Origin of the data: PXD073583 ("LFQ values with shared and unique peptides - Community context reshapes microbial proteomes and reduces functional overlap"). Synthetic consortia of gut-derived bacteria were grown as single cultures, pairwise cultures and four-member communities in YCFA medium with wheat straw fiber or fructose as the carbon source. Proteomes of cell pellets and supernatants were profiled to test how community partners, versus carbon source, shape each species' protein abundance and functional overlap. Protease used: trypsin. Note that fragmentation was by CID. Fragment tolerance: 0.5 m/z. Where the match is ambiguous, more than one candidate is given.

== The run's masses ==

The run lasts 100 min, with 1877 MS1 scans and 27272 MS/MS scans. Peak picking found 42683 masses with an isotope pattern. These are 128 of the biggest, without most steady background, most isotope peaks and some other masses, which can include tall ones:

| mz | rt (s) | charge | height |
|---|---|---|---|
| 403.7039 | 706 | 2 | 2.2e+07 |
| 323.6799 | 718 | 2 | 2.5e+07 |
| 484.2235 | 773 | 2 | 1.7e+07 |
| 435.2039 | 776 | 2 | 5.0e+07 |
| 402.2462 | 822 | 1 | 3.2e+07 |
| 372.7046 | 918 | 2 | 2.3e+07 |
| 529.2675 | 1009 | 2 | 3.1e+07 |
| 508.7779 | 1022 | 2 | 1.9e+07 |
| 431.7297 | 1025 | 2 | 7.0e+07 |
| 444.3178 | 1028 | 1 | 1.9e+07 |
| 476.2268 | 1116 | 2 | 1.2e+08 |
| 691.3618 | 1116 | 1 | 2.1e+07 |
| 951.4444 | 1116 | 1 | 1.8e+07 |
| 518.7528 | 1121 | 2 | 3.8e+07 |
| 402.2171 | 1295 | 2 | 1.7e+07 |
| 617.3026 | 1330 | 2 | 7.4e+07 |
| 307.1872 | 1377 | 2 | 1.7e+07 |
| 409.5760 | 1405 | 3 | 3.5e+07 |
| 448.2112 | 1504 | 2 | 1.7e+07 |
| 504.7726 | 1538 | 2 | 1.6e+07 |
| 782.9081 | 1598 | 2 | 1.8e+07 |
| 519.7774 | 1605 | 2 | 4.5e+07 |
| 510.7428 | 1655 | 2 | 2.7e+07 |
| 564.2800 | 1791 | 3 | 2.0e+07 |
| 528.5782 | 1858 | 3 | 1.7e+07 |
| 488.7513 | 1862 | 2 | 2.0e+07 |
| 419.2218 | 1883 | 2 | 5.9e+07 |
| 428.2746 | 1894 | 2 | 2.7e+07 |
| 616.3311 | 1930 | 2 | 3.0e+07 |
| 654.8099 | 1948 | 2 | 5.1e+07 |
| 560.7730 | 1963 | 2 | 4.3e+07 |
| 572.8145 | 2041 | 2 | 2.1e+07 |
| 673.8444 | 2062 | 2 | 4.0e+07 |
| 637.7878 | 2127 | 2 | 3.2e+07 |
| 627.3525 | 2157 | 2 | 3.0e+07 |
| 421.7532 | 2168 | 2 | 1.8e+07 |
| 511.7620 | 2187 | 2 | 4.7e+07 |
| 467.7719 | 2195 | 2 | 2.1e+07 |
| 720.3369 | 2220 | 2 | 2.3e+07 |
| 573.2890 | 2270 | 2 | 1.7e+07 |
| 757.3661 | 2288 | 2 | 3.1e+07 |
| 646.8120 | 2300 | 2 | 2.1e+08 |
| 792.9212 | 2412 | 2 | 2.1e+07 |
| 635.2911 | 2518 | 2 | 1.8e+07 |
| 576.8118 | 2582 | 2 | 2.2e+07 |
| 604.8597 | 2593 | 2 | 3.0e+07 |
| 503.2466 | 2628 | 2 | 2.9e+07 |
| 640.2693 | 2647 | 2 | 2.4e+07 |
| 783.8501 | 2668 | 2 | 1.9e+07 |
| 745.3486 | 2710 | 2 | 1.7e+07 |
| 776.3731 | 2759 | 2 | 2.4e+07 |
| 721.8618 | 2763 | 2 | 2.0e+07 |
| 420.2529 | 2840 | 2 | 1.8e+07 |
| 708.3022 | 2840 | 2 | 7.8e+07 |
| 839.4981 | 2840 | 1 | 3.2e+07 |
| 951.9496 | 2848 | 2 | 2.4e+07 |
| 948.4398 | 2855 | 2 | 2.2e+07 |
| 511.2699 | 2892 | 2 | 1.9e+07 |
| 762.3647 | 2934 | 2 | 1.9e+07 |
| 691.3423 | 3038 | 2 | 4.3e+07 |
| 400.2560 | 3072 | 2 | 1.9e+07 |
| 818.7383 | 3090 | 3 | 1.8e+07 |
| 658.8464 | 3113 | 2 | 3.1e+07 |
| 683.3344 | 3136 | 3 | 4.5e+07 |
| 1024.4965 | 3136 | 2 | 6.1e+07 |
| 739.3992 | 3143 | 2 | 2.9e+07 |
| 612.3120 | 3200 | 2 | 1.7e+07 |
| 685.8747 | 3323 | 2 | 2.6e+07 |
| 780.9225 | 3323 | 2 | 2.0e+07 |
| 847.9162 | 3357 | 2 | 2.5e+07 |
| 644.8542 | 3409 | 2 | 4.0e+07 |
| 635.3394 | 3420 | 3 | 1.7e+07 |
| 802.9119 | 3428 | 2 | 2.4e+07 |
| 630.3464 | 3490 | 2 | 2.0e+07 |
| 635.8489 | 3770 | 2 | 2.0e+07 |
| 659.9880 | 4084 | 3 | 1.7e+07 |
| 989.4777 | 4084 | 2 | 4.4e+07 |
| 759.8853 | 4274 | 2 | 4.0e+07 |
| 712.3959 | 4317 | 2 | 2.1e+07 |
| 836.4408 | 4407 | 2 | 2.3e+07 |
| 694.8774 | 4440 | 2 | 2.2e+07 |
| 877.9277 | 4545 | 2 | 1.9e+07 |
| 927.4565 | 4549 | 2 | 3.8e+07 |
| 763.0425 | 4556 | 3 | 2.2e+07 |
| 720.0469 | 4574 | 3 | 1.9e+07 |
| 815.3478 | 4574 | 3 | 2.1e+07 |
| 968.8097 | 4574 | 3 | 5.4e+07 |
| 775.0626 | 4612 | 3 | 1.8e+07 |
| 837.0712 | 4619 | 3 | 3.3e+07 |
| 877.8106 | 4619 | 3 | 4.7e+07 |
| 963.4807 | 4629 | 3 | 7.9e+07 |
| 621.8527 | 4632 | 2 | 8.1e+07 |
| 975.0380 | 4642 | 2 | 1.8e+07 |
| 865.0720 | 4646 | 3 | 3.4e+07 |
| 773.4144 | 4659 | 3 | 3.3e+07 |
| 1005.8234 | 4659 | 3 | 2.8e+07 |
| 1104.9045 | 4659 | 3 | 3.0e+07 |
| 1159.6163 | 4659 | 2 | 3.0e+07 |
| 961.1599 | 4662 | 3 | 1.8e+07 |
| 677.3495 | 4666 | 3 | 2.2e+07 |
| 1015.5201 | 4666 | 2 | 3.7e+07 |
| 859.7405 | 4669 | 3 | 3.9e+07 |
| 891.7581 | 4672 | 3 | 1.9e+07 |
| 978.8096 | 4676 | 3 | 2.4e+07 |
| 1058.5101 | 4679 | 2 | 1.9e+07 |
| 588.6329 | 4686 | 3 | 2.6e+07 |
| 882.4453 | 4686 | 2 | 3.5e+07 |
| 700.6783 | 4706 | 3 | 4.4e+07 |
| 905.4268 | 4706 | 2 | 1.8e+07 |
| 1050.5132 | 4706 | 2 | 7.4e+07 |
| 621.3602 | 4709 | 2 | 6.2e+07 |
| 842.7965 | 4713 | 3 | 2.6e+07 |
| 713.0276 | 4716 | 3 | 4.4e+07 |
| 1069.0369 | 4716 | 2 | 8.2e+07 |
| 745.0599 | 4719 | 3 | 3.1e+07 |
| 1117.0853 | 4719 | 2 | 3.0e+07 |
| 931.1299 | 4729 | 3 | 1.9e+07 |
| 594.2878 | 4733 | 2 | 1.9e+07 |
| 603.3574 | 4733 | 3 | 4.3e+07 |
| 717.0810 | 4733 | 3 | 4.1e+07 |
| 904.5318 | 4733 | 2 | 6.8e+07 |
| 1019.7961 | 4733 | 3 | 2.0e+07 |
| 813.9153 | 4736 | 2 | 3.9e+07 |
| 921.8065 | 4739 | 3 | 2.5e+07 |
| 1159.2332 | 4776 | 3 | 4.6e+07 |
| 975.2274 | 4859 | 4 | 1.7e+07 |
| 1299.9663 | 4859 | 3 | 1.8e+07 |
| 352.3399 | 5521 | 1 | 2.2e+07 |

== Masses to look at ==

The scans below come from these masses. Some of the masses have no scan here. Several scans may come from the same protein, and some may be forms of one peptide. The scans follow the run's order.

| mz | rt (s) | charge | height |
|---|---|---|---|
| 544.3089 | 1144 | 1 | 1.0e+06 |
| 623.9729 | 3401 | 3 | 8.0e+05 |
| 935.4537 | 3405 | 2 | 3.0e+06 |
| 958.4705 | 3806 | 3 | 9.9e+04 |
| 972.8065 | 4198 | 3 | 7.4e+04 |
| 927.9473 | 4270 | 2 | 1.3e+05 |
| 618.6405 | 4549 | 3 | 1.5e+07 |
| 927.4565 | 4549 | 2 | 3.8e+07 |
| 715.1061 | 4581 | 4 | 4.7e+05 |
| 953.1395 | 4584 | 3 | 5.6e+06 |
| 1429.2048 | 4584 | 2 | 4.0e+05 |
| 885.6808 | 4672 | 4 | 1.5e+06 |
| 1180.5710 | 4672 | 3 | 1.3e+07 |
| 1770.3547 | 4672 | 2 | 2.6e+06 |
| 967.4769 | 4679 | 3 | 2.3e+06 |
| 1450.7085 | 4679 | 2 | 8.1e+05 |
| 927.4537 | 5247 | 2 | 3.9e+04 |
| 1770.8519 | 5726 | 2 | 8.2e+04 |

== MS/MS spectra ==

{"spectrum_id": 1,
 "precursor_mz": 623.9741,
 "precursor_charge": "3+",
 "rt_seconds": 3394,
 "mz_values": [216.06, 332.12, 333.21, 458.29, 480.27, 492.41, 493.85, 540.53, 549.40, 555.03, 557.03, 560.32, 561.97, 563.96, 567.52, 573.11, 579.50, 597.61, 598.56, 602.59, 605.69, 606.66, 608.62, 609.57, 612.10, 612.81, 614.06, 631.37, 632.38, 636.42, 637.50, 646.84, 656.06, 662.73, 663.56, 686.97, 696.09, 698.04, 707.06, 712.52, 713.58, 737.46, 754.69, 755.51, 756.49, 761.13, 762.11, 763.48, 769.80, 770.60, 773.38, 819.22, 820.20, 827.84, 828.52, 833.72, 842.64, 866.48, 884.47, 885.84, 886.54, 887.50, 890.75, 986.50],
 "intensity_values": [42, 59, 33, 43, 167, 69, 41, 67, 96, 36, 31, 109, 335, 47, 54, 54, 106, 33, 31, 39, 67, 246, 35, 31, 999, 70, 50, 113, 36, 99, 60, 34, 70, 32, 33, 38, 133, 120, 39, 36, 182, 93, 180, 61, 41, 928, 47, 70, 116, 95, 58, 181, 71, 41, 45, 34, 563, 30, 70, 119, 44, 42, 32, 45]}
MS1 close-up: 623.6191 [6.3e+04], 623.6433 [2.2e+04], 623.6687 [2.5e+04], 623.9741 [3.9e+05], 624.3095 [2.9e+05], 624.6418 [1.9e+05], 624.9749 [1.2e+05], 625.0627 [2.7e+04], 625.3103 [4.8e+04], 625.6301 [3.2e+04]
Peak annotations:
480.27  y(4)
579.50  y(5)
636.42  y(6)
737.46  y(7)
884.47  y(8)
492.41  y(9)²⁺
549.40  y(10)²⁺
707.06  y(13)²⁺
763.48  y(14)²⁺
216.06  b(2)
458.29  b(4)
773.38  b(7)
986.50  b(9)
493.85  b(9)²⁺
696.09  b(13)²⁺
769.80  b(14)²⁺
866.48  y(8)-H2O
698.04  y(13)-H2O²⁺
Peptide: NTELDTVNVM[+15.9949]TGVFTGR
Estimated confidence: 99%
Protein: Phosphoenolpyruvate carboxykinase (ATP) (pckA, A0A1M6AEM9, Butyrivibrio fibrisolvens)

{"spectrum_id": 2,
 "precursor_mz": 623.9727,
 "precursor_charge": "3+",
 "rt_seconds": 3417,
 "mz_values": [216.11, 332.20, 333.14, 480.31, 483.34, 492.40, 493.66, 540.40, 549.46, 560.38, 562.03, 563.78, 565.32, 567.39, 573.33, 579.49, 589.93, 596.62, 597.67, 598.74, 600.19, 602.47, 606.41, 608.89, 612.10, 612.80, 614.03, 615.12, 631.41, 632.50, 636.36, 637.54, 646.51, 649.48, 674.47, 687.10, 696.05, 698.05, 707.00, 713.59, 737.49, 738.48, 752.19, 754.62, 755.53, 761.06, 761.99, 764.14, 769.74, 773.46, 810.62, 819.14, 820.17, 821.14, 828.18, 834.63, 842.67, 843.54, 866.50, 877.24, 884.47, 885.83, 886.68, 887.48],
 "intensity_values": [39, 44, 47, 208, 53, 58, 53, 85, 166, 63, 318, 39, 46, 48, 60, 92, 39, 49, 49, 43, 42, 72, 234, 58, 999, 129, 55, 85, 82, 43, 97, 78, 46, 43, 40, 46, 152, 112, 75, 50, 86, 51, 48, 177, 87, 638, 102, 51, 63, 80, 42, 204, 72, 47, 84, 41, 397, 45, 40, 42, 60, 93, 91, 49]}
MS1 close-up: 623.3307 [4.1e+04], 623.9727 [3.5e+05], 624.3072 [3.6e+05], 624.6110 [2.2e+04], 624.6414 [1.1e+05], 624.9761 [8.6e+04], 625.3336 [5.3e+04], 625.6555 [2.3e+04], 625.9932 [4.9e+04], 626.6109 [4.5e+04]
The same precursor as scan 1 and at about the same time. The peaks in common include scan 1's y(4), y(5), y(6), y(7), y(8), y(9)²⁺, y(10)²⁺ and y(13)²⁺.
Peak annotations:
480.31  y(4)
579.49  y(5)
636.36  y(6)
737.49  y(7)
884.47  y(8)
492.40  y(9)²⁺
549.46  y(10)²⁺
649.48  y(12)²⁺
707.00  y(13)²⁺
828.18  y(15)²⁺
216.11  b(2)
573.33  b(5)
674.47  b(6)
773.46  b(7)
567.39  b(10)²⁺
696.05  b(13)²⁺
866.50  y(8)-H2O
540.40  y(10)-H2O²⁺
698.05  y(13)-H2O²⁺
754.62  y(14)-H2O²⁺
819.14  y(15)-H2O²⁺
738.48  y(7) iso1
Peptide: NTELDTVNVM[+15.9949]TGVFTGR
Estimated confidence: 99%
Protein: Phosphoenolpyruvate carboxykinase (ATP) (pckA, A0A1M6AEM9, Butyrivibrio fibrisolvens)

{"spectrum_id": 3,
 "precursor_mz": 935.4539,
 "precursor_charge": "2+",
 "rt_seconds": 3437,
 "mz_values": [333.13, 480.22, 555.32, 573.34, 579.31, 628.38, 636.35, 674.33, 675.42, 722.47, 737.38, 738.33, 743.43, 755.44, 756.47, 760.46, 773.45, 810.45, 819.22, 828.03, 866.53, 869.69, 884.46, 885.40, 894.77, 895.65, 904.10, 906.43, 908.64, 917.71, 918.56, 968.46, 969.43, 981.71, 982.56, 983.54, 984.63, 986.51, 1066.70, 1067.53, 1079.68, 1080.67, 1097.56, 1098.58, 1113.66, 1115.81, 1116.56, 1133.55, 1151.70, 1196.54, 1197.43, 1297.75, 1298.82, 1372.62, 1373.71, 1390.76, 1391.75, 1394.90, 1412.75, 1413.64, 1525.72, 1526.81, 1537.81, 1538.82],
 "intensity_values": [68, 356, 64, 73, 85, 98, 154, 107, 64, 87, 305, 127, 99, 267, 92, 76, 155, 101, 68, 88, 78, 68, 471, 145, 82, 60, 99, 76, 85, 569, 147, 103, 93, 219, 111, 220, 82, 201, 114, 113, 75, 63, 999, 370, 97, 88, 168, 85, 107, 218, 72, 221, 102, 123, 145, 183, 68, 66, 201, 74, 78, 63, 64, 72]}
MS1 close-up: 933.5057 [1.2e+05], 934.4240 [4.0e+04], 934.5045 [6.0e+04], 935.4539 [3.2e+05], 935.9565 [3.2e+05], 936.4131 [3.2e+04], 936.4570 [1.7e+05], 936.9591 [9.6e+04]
Same neutral mass as scan 2, at another charge and at about the same time. Recurring here: that scan's b(6), b(7), y(4), y(5), y(6), y(7), y(8) and y(15)²⁺.
Peak annotations:
333.13  y(3)
480.22  y(4)
579.31  y(5)
636.35  y(6)
737.38  y(7)
884.46  y(8)
983.54  y(9)
1097.56  y(10)
1196.54  y(11)
1297.75  y(12)
1412.75  y(13)
1525.72  y(14)
828.03  y(15)²⁺
573.34  b(5)
674.33  b(6)
773.45  b(7)
986.51  b(9)
1133.55  b(10)
1390.76  b(13)
1537.81  b(14)
866.53  y(8)-H2O
1079.68  y(10)-H2O
869.69  y(16)-H2O²⁺
555.32  b(5)-H2O
755.44  b(7)-H2O
968.46  b(9)-H2O
1116.56  b(10)-NH3
1372.62  b(13)-H2O
1373.71  b(13)-NH3
738.33  y(7) iso1
756.47  b(7)-H2O iso1
885.40  y(8) iso1
984.63  y(9) iso1
1080.67  y(10)-H2O iso1
1098.58  y(10) iso1
1197.43  y(11) iso1
1298.82  y(12) iso1
1391.75  b(13) iso1
1413.64  y(13) iso1
1526.81  y(14) iso1
1538.82  b(14) iso1
Peptide: NTELDTVNVM[+15.9949]TGVFTGR
Estimated confidence: 99%
Protein: Phosphoenolpyruvate carboxykinase (ATP) (pckA, A0A1M6AEM9, Butyrivibrio fibrisolvens)

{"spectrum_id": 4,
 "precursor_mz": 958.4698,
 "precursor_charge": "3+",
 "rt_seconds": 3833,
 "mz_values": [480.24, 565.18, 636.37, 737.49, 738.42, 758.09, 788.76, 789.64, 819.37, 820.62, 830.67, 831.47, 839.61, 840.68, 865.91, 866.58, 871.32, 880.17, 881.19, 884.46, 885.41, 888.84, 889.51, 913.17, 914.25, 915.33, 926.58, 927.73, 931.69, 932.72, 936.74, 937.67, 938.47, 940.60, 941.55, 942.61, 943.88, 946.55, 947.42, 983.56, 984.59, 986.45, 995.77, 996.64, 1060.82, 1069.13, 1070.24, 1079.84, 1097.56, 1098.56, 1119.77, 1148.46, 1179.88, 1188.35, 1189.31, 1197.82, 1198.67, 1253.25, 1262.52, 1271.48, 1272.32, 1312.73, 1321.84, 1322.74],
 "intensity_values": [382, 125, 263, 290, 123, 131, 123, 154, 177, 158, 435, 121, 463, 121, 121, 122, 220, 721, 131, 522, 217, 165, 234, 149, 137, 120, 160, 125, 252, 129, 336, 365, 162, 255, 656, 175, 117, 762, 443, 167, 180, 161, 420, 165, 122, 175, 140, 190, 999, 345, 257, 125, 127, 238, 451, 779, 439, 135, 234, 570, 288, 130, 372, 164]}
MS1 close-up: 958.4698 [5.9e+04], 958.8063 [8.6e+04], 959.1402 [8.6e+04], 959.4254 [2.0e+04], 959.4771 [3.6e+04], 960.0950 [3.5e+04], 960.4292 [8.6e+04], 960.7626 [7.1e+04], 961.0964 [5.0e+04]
Against scan 1, this peptide measures about 1003.49 Da heavier. Recurring here: that scan's y(4), y(6), y(7) and y(8). Moved by the same mass, divided by the ion's charge: that scan's b(9)²⁺ to 995.77 (b(19)²⁺ here), b(13)²⁺ to 1197.82 (b(23)²⁺ here), b(14)²⁺ to 1271.48 (b(24)²⁺ here).
Peak annotations:
480.24  y(4)
636.37  y(6)
737.49  y(7)
884.46  y(8)
983.56  y(9)
1097.56  y(10)
819.37  b(8)
839.61  b(16)²⁺
995.77  b(19)²⁺
1069.13  b(20)²⁺
1119.77  b(21)²⁺
1197.82  b(23)²⁺
1271.48  b(24)²⁺
1321.84  b(25)²⁺
830.67  b(16)-H2O²⁺
880.17  b(17)-H2O²⁺
1312.73  b(25)-H2O²⁺
986.45  b(10)-H2O or b(19)-H2O²⁺
738.42  y(7) iso1
885.41  y(8) iso1
1098.56  y(10) iso1
Peptide: AGLEGYEVGKNTELDTVNVM[+15.9949]TGVFTGR
Estimated confidence: 90%
Protein: Phosphoenolpyruvate carboxykinase (ATP) (pckA, A0A1M6AEM9, Butyrivibrio fibrisolvens)

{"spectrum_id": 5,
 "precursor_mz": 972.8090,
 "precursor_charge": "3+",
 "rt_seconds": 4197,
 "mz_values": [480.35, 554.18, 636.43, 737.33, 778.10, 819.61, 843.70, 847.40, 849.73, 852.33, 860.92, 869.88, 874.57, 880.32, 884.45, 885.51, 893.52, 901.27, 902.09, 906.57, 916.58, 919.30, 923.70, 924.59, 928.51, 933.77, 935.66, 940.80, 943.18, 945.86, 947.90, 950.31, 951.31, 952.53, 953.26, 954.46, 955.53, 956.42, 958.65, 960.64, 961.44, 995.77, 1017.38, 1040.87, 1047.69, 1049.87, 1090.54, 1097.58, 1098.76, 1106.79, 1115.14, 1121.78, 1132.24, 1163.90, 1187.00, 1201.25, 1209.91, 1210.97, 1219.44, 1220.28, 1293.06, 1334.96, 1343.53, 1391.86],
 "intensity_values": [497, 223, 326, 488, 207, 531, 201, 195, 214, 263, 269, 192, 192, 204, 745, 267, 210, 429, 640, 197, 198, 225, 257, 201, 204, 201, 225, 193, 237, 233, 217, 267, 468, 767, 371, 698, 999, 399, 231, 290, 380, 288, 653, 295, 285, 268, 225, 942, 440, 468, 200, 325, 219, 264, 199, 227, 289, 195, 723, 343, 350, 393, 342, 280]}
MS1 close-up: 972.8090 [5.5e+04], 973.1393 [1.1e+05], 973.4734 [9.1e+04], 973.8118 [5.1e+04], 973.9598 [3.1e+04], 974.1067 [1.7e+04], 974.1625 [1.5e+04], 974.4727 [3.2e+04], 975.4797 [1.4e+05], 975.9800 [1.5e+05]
Against scan 4, this peptide measures about 43.02 Da heavier. Recurring here: that scan's y(4), y(6), y(7), y(8) and y(10). Shifted by that mass, divided by the ion's charge: scan 4's b(16)²⁺ to 860.92, b(19)²⁺ to 1017.38, b(20)²⁺ to 1090.54, b(23)²⁺ to 1219.44, b(24)²⁺ to 1293.06.
Peak annotations:
480.35  y(4)
636.43  y(6)
737.33  y(7)
884.45  y(8)
1097.58  y(10)
935.66  y(17)²⁺
1049.87  y(19)²⁺
1163.90  y(21)²⁺
849.73  y(23)³⁺
1047.69  b(10)
860.92  b(16)²⁺
1017.38  b(19)²⁺
1090.54  b(20)²⁺
1219.44  b(23)²⁺
1293.06  b(24)²⁺
1343.53  b(25)²⁺
958.65  b(18)-H2O²⁺
1132.24  b(21)-H2O²⁺
885.51  y(8) iso1
1098.76  y(10) iso1
Peptide: AGLEGYEVGK[+43.0058]NTELDTVNVM[+15.9949]TGVFTGR
Estimated confidence: 80%
Protein: Phosphoenolpyruvate carboxykinase (ATP) (pckA, A0A1M6AEM9, Butyrivibrio fibrisolvens), if the peptide is right

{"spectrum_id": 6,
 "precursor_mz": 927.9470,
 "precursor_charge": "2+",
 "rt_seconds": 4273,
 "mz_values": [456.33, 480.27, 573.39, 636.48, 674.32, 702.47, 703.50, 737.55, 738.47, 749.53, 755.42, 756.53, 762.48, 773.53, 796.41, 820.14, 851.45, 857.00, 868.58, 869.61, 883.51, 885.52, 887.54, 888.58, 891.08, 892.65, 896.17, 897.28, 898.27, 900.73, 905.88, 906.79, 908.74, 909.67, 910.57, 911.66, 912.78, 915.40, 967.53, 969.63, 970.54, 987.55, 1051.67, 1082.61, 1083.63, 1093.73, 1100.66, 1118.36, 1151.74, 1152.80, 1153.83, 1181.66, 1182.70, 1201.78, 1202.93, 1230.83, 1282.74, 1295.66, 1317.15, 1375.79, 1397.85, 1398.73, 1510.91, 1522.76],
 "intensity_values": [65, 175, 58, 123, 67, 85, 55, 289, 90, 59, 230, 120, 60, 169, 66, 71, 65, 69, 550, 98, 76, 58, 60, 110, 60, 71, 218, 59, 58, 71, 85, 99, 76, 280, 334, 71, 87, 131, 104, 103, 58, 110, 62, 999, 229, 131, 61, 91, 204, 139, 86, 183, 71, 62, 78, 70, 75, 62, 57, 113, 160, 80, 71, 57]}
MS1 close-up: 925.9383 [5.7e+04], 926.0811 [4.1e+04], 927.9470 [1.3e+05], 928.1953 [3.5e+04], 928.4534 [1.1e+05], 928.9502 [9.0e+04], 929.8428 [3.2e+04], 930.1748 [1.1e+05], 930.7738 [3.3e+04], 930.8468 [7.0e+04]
Relative to scan 3, the neutral mass is about 15.01 Da lighter. Recurring here: scan 3's b(5), b(6), b(7), y(4), y(6) and y(7). Shifted by that mass: that scan's b(13) to 1375.79, b(14) to 1522.76, y(10) to 1082.61, y(11) to 1181.66, y(12) to 1282.74.
Peak annotations:
480.27  y(4)
636.48  y(6)
737.55  y(7)
868.58  y(8)
967.53  y(9)
1082.61  y(10)
1181.66  y(11)
1282.74  y(12)
1397.85  y(13)
1510.91  y(14)
573.39  b(5)
674.32  b(6)
773.53  b(7)
888.58  b(8)
987.55  b(9)
1375.79  b(13)
1522.76  b(14)
851.45  y(8)-NH3
755.42  b(7)-H2O
969.63  b(9)-H2O
1100.66  b(10)-H2O
1201.78  b(11)-H2O
738.47  y(7) iso1
869.61  y(8) iso1
1083.63  y(10) iso1
1182.70  y(11) iso1
1398.73  y(13) iso1
Peptide: NTELDTVN[+0.9840]VMTGVFTGR
Estimated confidence: 98%
Protein: Phosphoenolpyruvate carboxykinase (ATP) (pckA, A0A1M6AEM9, Butyrivibrio fibrisolvens)

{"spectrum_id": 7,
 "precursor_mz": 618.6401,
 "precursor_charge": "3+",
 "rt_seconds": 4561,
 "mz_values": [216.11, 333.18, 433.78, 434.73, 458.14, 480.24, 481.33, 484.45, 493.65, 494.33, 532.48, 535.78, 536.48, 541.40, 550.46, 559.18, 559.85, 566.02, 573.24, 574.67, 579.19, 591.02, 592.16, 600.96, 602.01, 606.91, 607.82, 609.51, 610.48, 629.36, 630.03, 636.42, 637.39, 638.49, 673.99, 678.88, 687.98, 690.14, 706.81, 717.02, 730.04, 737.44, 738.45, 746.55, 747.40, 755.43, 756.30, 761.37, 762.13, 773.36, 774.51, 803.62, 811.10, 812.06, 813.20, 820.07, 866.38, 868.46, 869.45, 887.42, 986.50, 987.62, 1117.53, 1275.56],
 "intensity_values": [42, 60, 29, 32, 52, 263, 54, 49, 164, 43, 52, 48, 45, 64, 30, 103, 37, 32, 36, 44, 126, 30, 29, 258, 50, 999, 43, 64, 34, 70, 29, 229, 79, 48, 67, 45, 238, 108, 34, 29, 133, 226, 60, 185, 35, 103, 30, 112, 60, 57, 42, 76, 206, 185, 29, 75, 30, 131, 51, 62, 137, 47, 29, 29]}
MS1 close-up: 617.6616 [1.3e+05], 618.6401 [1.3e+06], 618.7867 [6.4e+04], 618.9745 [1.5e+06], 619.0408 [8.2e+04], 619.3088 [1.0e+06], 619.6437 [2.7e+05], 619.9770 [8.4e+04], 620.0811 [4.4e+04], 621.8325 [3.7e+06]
Relative to scan 6, this peptide measures about 0.98 Da lighter. The peaks in common include scan 6's b(5), b(7), y(4), y(6), y(7) and y(8).
Peak annotations:
333.18  y(3)
480.24  y(4)
579.19  y(5)
636.42  y(6)
737.44  y(7)
868.46  y(8)
434.73  y(8)²⁺
484.45  y(9)²⁺
541.40  y(10)²⁺
591.02  y(11)²⁺
820.07  y(15)²⁺
216.11  b(2)
573.24  b(5)
773.36  b(7)
887.42  b(8)
986.50  b(9)
493.65  b(9)²⁺
1117.53  b(10)
559.18  b(10)²⁺
1275.56  b(12)
687.98  b(13)²⁺
761.37  b(14)²⁺
690.14  y(13)-H2O²⁺
746.55  y(14)-H2O²⁺
811.10  y(15)-H2O²⁺
600.96  b(11)-H2O²⁺
678.88  b(13)-H2O²⁺
755.43  y(14)²⁺ or b(7)-H2O
481.33  y(4) iso1
637.39  y(6) iso1
738.45  y(7) iso1
987.62  b(9) iso1
Peptide: NTELDTVNVMTGVFTGR
Estimated confidence: 99%
Protein: Phosphoenolpyruvate carboxykinase (ATP) (pckA, A0A1M6AEM9, Butyrivibrio fibrisolvens)

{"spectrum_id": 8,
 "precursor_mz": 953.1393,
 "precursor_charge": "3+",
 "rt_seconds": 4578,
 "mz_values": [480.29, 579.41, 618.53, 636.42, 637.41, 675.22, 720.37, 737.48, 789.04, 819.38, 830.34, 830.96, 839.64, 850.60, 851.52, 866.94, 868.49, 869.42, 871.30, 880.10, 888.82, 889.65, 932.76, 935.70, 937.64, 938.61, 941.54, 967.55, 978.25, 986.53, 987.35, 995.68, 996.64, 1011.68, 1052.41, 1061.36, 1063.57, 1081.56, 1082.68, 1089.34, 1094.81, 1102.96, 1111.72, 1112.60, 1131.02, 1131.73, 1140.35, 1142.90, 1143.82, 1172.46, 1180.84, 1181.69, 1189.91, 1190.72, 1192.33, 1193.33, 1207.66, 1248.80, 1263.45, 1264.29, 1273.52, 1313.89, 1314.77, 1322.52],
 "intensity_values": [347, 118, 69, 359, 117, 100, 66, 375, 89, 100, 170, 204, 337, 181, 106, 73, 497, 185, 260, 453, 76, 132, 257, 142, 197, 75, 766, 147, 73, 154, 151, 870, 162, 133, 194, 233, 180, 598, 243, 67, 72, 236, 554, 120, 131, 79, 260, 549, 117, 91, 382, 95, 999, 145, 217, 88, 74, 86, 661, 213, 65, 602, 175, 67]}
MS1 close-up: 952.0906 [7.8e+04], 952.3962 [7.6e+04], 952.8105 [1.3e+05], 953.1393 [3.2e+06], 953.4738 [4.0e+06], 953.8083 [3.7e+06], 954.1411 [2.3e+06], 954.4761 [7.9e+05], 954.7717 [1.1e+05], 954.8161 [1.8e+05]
Compared with scan 4, this peptide measures about 15.99 Da lighter. The peaks in common include that scan's b(8), b(16)²⁺, b(19)²⁺, y(4), y(6) and y(7). Moved by the same mass, divided by the ion's charge: that scan's b(21)²⁺ to 1111.72, b(23)²⁺ to 1189.91, b(24)²⁺ to 1263.45, b(25)²⁺ to 1313.89, y(8) to 868.49.
Peak annotations:
480.29  y(4)
579.41  y(5)
636.42  y(6)
737.48  y(7)
868.49  y(8)
967.55  y(9)
1081.56  y(10)
819.38  b(8)
789.04  b(15)²⁺
839.64  b(16)²⁺
995.68  b(19)²⁺
1111.72  b(21)²⁺
1140.35  b(22)²⁺
1189.91  b(23)²⁺
1263.45  b(24)²⁺
1313.89  b(25)²⁺
618.53  y(6)-H2O
1063.57  y(10)-H2O
880.10  b(17)-H2O²⁺
986.53  b(10)-H2O or b(19)-H2O²⁺
1180.84  y(11) or b(23)-H2O²⁺
637.41  y(6) iso1
869.42  y(8) iso1
1082.68  y(10) iso1
Peptide: AGLEGYEVGKNTELDTVNVMTGVFTGR
Estimated confidence: 99%
Protein: Phosphoenolpyruvate carboxykinase (ATP) (pckA, A0A1M6AEM9, Butyrivibrio fibrisolvens)

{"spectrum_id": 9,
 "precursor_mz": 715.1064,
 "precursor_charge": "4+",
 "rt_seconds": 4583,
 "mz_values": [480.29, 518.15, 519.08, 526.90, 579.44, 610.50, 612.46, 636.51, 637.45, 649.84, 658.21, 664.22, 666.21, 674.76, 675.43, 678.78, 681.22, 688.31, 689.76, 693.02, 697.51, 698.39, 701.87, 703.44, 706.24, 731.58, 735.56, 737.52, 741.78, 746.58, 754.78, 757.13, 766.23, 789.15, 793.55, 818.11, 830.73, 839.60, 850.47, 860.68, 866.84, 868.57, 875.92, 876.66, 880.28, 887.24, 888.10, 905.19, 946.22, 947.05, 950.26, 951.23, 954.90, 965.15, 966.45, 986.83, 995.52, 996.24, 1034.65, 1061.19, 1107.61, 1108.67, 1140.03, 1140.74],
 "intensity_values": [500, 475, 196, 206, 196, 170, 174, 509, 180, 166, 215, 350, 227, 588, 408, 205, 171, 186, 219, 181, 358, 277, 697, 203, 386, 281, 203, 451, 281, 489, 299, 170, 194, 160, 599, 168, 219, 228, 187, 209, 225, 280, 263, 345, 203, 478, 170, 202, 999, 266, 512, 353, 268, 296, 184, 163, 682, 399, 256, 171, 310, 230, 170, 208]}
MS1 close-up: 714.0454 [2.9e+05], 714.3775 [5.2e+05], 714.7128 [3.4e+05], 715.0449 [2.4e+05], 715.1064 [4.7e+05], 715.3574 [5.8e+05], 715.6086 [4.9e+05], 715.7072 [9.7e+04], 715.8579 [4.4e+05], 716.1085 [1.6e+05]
Same neutral mass as scan 8, in a different charge state and at about the same time. Recurring here: that scan's b(15)²⁺, b(16)²⁺, b(19)²⁺, y(4), y(5), y(6), y(7) and y(8).
Peak annotations:
480.29  y(4)
579.44  y(5)
636.51  y(6)
737.52  y(7)
868.57  y(8)
876.66  b(9)
610.50  b(12)²⁺
731.58  b(14)²⁺
789.15  b(15)²⁺
839.60  b(16)²⁺
946.22  b(18)²⁺
995.52  b(19)²⁺
637.45  y(6) iso1
Peptide: AGLEGYEVGKNTELDTVNVMTGVFTGR
Estimated confidence: 90%
Protein: Phosphoenolpyruvate carboxykinase (ATP) (pckA, A0A1M6AEM9, Butyrivibrio fibrisolvens)

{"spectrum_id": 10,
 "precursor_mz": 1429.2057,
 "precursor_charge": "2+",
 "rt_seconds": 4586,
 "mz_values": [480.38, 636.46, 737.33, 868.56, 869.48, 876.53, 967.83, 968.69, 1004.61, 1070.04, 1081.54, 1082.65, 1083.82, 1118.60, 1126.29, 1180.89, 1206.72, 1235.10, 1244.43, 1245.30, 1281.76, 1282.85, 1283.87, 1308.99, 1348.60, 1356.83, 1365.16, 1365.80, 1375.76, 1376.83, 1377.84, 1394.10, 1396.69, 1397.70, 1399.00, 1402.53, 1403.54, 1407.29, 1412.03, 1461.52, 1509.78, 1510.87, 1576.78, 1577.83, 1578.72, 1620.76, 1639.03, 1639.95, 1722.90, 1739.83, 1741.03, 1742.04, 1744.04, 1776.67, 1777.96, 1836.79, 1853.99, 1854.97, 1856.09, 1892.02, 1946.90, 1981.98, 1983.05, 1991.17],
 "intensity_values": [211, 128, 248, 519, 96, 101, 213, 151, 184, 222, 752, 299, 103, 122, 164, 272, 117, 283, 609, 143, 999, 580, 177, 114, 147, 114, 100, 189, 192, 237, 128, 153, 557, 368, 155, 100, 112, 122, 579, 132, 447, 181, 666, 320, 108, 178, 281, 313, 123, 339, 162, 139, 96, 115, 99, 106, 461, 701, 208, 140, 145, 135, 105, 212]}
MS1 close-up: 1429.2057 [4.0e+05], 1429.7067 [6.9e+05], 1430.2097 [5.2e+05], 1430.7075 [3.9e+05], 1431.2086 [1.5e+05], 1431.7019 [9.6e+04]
Same neutral mass as scan 9, in a different charge state and at about the same time. Recurring here: scan 9's b(9), y(4), y(6), y(7) and y(8).
Peak annotations:
480.38  y(4)
636.46  y(6)
737.33  y(7)
868.56  y(8)
967.83  y(9)
1081.54  y(10)
1180.89  y(11)
1281.76  y(12)
1396.69  y(13)
1509.78  y(14)
1639.03  y(15)
1739.83  y(16)
1853.99  y(17)
1981.98  y(18)
1244.43  y(23)²⁺
1308.99  y(24)²⁺
1365.16  y(25)²⁺
1394.10  y(26)²⁺
876.53  b(9)
1004.61  b(10)
1118.60  b(11)
1348.60  b(13)
1576.78  b(15)
1722.90  y(16)-NH3
869.48  y(8) iso1
968.69  y(9) iso1
1082.65  y(10) iso1
1282.85  y(12) iso1
1397.70  y(13) iso1
1510.87  y(14) iso1
1577.83  b(15) iso1
1639.95  y(15) iso1
1741.03  y(16) iso1
1983.05  y(18) iso1
Peptide: AGLEGYEVGKNTELDTVNVMTGVFTGR
Estimated confidence: 99%
Protein: Phosphoenolpyruvate carboxykinase (ATP) (pckA, A0A1M6AEM9, Butyrivibrio fibrisolvens)

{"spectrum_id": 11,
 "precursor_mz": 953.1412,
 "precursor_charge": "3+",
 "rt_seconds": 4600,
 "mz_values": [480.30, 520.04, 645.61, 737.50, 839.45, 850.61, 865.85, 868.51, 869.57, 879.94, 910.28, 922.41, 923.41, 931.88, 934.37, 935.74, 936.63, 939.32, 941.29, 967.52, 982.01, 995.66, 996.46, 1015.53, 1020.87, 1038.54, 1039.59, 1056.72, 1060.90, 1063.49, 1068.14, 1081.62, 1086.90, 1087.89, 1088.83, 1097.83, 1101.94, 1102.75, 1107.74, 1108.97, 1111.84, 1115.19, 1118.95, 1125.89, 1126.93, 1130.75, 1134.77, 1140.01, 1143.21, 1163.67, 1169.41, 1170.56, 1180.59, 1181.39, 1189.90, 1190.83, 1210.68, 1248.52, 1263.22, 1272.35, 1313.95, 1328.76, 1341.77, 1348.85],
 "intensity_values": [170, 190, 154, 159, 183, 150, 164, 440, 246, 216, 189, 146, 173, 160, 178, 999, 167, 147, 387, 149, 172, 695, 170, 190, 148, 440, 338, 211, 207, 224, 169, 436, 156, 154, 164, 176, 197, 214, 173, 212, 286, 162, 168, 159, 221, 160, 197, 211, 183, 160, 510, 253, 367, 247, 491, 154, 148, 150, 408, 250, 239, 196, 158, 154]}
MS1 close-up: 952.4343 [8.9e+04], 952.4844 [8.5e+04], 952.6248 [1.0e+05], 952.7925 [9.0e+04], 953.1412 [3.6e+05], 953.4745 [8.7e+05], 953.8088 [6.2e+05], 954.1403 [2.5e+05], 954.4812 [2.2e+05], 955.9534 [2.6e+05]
The same neutral mass as scan 10, at another charge and at about the same time. The peaks in common include that scan's b(13), y(4), y(7), y(8), y(9), y(10) and y(11).
Peak annotations:
480.30  y(4)
737.50  y(7)
868.51  y(8)
967.52  y(9)
1081.62  y(10)
1180.59  y(11)
1348.85  b(13)
839.45  b(16)²⁺
995.66  b(19)²⁺
1111.84  b(21)²⁺
1140.01  b(22)²⁺
1189.90  b(23)²⁺
1263.22  b(24)²⁺
1313.95  b(25)²⁺
1163.67  y(11)-NH3
1102.75  b(21)-H2O²⁺
869.57  y(8) iso1
Peptide: AGLEGYEVGKNTELDTVNVMTGVFTGR
Estimated confidence: 99%
Protein: Phosphoenolpyruvate carboxykinase (ATP) (pckA, A0A1M6AEM9, Butyrivibrio fibrisolvens)

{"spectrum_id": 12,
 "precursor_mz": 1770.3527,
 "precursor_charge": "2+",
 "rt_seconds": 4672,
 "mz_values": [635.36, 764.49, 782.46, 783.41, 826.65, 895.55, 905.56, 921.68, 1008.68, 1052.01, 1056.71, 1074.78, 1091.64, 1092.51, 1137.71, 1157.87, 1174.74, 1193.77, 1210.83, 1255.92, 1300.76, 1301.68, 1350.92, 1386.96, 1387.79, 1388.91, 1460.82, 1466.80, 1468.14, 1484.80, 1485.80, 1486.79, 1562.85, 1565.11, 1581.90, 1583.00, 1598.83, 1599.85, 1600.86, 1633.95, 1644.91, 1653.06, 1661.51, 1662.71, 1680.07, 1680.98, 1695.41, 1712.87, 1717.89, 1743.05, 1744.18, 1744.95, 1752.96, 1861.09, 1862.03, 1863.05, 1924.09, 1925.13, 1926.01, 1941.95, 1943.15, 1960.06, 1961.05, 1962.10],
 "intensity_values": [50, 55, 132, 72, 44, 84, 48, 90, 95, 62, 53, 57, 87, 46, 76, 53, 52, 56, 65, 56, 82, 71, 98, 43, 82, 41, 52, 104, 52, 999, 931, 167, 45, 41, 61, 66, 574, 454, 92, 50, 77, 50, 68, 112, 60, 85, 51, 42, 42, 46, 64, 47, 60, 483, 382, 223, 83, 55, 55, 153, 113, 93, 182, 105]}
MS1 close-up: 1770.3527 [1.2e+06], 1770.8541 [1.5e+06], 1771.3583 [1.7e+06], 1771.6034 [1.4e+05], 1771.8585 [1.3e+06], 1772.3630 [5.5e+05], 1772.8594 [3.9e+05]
Peak annotations:
635.36  y(5)
782.46  y(6)
895.55  y(7)
1008.68  y(8)
1137.71  y(9)
1300.76  y(10)
1387.79  y(11)
1484.80  y(12)
1598.83  y(13)
1861.09  y(15)
1960.06  y(16)
921.68  b(8)
1091.64  b(10)
1350.92  b(13)
1941.95  b(18)
764.49  y(6)-H2O
1466.80  y(12)-H2O
1581.90  y(13)-NH3
1717.89  y(30)-H2O²⁺
1924.09  b(18)-H2O
783.41  y(6) iso1
1092.51  b(10) iso1
1301.68  y(10) iso1
1388.91  y(11) iso1
1485.80  y(12) iso1
1583.00  y(13)-NH3 iso1
1599.85  y(13) iso1
1862.03  y(15) iso1
Peptide: SNVDLTQYGITGTTEVVYNPSYELLFEEETK
Estimated confidence: 99%
Protein: Phosphoenolpyruvate carboxykinase (ATP) (pckA, A0A1M6AEM9, Butyrivibrio fibrisolvens)

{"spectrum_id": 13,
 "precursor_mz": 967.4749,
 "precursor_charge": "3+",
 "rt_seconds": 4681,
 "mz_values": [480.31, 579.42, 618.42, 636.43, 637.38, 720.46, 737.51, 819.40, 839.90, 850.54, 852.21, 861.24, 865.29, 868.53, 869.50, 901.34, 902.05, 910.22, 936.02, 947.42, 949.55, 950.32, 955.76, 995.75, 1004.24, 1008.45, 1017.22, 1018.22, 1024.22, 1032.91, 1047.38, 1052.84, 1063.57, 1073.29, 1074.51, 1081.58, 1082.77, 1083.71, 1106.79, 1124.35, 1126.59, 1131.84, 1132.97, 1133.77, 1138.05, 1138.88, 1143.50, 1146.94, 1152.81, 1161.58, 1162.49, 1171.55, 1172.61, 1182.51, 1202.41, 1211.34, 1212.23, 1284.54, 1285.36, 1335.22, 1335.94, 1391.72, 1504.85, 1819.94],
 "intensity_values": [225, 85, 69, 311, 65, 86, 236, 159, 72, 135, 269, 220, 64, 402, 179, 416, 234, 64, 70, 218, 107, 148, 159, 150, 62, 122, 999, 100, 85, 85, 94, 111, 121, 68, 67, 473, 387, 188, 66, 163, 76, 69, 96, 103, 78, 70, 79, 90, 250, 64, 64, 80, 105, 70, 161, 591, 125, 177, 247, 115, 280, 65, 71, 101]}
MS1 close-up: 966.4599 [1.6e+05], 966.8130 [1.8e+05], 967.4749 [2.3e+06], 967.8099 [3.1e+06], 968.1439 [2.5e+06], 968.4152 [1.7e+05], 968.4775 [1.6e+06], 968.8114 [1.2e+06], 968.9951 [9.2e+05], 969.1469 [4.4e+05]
Compared with scan 11, the neutral mass is about 43.00 Da heavier. The peaks in common include scan 11's y(4), y(7), y(8) and y(10). Moved by the same mass, divided by the ion's charge: scan 11's b(13) to 1391.72, b(16)²⁺ to 861.24, b(19)²⁺ to 1017.22, b(21)²⁺ to 1132.97, b(23)²⁺ to 1211.34.
Peak annotations:
480.31  y(4)
579.42  y(5)
636.43  y(6)
737.51  y(7)
868.53  y(8)
1081.58  y(10)
819.40  b(8)
1391.72  b(13)
1504.85  b(14)
861.24  b(16)²⁺
1819.94  b(17)
1017.22  b(19)²⁺
1132.97  b(21)²⁺
1211.34  b(23)²⁺
1284.54  b(24)²⁺
1335.22  b(25)²⁺
618.42  y(6)-H2O
850.54  y(8)-H2O
949.55  y(9)-H2O
1063.57  y(10)-H2O
1004.24  y(18)-H2O²⁺
1143.50  b(11)-H2O
1152.81  b(22)-H2O²⁺
720.46  b(7) or y(7)-NH3
637.38  y(6) iso1
869.50  y(8) iso1
Peptide: AGLEGYEVGK[+43.0058]NTELDTVNVMTGVFTGR
Estimated confidence: 90%
Protein: Phosphoenolpyruvate carboxykinase (ATP) (pckA, A0A1M6AEM9, Butyrivibrio fibrisolvens)

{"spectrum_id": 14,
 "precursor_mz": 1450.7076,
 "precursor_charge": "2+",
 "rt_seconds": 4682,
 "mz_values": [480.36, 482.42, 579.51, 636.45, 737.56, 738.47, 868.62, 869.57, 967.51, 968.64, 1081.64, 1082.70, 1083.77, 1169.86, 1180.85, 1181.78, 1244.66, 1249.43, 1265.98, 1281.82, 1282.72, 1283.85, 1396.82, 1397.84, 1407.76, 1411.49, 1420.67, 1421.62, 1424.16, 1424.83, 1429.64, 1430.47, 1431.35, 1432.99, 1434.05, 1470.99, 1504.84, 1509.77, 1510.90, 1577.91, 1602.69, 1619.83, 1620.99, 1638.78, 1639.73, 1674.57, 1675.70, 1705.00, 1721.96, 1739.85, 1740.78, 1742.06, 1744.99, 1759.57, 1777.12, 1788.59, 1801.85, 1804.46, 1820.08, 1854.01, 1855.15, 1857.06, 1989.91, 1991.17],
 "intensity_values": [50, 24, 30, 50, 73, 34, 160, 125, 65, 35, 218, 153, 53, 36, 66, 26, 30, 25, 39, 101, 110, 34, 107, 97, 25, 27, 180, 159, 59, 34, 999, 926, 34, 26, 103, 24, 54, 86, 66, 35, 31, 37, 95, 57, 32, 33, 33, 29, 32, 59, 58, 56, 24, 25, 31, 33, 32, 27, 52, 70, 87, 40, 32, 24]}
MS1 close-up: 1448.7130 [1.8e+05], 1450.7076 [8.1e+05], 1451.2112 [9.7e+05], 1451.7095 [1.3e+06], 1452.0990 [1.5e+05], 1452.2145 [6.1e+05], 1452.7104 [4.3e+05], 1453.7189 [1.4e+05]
Same neutral mass as scan 13, at another charge and at about the same time. Shared peaks include scan 13's b(14), b(17), y(4), y(5), y(6), y(7), y(8) and y(10).
Peak annotations:
480.36  y(4)
579.51  y(5)
636.45  y(6)
737.56  y(7)
868.62  y(8)
967.51  y(9)
1081.64  y(10)
1180.85  y(11)
1281.82  y(12)
1396.82  y(13)
1509.77  y(14)
1638.78  y(15)
1739.85  y(16)
1854.01  y(17)
1265.98  y(23)²⁺
1504.84  b(14)
1619.83  b(15)
1820.08  b(17)
1620.99  y(15)-H2O
1721.96  y(16)-H2O
1244.66  b(12)-H2O
1602.69  b(15)-NH3
1801.85  b(17)-H2O
738.47  y(7) iso1
968.64  y(9) iso1
1082.70  y(10) iso1
1181.78  y(11) iso1
1397.84  y(13) iso1
1510.90  y(14) iso1
1639.73  y(15) iso1
1740.78  y(16) iso1
1855.15  y(17) iso1
Peptide: AGLEGYEVGK[+43.0058]NTELDTVNVMTGVFTGR
Estimated confidence: 85%
Protein: Phosphoenolpyruvate carboxykinase (ATP) (pckA, A0A1M6AEM9, Butyrivibrio fibrisolvens)

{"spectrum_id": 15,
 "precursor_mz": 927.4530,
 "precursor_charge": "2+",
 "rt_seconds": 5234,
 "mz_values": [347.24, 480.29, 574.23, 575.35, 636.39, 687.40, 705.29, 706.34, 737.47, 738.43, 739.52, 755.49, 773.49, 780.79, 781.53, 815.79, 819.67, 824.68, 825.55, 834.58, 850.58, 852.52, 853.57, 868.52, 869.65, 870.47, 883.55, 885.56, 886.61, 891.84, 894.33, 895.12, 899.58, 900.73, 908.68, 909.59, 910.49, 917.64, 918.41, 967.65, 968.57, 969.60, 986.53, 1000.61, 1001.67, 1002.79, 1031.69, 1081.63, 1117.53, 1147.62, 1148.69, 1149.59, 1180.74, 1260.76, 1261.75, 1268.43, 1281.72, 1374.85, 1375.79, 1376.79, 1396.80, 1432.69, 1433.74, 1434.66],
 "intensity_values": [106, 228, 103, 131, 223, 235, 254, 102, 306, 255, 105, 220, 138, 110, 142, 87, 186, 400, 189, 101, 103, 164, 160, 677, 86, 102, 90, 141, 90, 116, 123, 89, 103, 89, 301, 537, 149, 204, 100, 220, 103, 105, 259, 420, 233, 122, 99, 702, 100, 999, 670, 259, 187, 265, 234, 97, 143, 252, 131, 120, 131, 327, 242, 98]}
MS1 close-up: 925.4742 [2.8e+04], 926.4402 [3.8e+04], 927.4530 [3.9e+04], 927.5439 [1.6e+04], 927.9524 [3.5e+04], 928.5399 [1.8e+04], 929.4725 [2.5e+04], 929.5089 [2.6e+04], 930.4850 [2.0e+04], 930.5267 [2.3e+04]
Same neutral mass as scan 7, at another charge, but 11 min later. Shared peaks include that scan's b(7), b(9), b(10), y(4), y(6), y(7) and y(8).
Peak annotations:
480.29  y(4)
636.39  y(6)
737.47  y(7)
868.52  y(8)
967.65  y(9)
1081.63  y(10)
1180.74  y(11)
1281.72  y(12)
1396.80  y(13)
773.49  b(7)
986.53  b(9)
1117.53  b(10)
1374.85  b(13)
969.60  b(9)-NH3
755.49  b(7)-H2O or y(14)²⁺
870.47  b(8)-NH3 or y(16)²⁺
869.65  y(8) iso1
1375.79  b(13) iso1
Peptide: NTELDTVNVMTGVFTGR
Estimated confidence: 99%
Protein: Phosphoenolpyruvate carboxykinase (ATP) (pckA, A0A1M6AEM9, Butyrivibrio fibrisolvens)

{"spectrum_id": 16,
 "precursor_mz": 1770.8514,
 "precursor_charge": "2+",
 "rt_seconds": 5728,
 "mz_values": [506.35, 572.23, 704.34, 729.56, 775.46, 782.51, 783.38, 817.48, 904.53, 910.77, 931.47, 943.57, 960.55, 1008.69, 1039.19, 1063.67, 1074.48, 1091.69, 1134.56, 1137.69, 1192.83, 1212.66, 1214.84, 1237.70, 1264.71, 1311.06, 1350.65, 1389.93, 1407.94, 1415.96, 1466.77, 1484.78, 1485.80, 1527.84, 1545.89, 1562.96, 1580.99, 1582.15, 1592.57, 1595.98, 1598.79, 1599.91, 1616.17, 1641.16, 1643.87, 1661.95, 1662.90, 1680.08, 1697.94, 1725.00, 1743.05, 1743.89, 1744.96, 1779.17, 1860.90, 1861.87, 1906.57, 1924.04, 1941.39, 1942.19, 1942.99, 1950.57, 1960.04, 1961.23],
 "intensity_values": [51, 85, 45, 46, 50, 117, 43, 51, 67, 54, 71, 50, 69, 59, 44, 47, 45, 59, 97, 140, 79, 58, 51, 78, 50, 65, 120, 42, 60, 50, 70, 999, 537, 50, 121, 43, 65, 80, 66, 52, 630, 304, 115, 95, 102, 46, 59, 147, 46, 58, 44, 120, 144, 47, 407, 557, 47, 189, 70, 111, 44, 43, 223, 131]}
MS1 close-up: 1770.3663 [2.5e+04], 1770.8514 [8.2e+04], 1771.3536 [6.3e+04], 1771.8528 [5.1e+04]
Peak annotations:
506.35  y(4)
782.51  y(6)
1008.69  y(8)
1137.69  y(9)
1484.78  y(12)
1598.79  y(13)
1860.90  y(15)
1960.04  y(16)
1091.69  b(10)
1192.83  b(11)
1350.65  b(13)
1680.08  b(16)
1779.17  b(17)
1942.19  b(18)
1466.77  y(12)-H2O
1743.89  y(14)-H2O
1744.96  y(14)-NH3
904.53  b(8)-NH3
960.55  b(9)-H2O
1074.48  b(10)-NH3
1661.95  b(16)-H2O
1662.90  b(16)-NH3
1924.04  b(18)-H2O
1063.67  a(10)
783.38  y(6) iso1
1485.80  y(12) iso1
1599.91  y(13) iso1
1861.87  y(15) iso1
1961.23  y(16) iso1
Peptide: SNVDLTQYGITGTTEVVYNPSYELLFEEETK with an M+1 precursor
Estimated confidence: 90%
Protein: Phosphoenolpyruvate carboxykinase (ATP) (pckA, A0A1M6AEM9, Butyrivibrio fibrisolvens)

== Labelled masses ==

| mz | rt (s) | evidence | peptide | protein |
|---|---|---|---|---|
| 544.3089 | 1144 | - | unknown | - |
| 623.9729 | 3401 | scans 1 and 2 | NTELDTVNVM[+15.9949]TGVFTGR | pckA |
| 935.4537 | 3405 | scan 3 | NTELDTVNVM[+15.9949]TGVFTGR | pckA |
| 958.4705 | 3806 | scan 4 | AGLEGYEVGKNTELDTVNVM[+15.9949]TGVFTGR | pckA |
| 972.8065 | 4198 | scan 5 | AGLEGYEVGK[+43.0058]NTELDTVNVM[+15.9949]TGVFTGR (uncertain) | pckA, if the peptide is right |
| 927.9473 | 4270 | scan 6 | NTELDTVN[+0.9840]VMTGVFTGR | pckA |
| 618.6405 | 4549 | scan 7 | NTELDTVNVMTGVFTGR | pckA |
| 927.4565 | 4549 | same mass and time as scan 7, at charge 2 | NTELDTVNVMTGVFTGR | pckA |
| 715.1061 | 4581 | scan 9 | AGLEGYEVGKNTELDTVNVMTGVFTGR | pckA |
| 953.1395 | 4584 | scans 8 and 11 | AGLEGYEVGKNTELDTVNVMTGVFTGR | pckA |
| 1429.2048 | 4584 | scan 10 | AGLEGYEVGKNTELDTVNVMTGVFTGR | pckA |
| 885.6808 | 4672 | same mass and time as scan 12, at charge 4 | SNVDLTQYGITGTTEVVYNPSYELLFEEETK | pckA |
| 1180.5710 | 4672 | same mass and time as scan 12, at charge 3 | SNVDLTQYGITGTTEVVYNPSYELLFEEETK | pckA |
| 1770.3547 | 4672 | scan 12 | SNVDLTQYGITGTTEVVYNPSYELLFEEETK | pckA |
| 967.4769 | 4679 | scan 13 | AGLEGYEVGK[+43.0058]NTELDTVNVMTGVFTGR | pckA |
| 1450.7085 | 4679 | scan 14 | AGLEGYEVGK[+43.0058]NTELDTVNVMTGVFTGR | pckA |
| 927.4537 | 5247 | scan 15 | NTELDTVNVMTGVFTGR | pckA |
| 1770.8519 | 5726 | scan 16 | SNVDLTQYGITGTTEVVYNPSYELLFEEETK with an M+1 precursor | pckA |

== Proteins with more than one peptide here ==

- Scans 1, 2, 3, 4, 6, 7, 8, 9, 10, 11, 12, 13, 14, 15 and 16: 3 peptides of Phosphoenolpyruvate carboxykinase (ATP) (pckA, A0A1M6AEM9, Butyrivibrio fibrisolvens). These scans cover residues 2-59 of its 537 residues. Scan 5 may belong here too.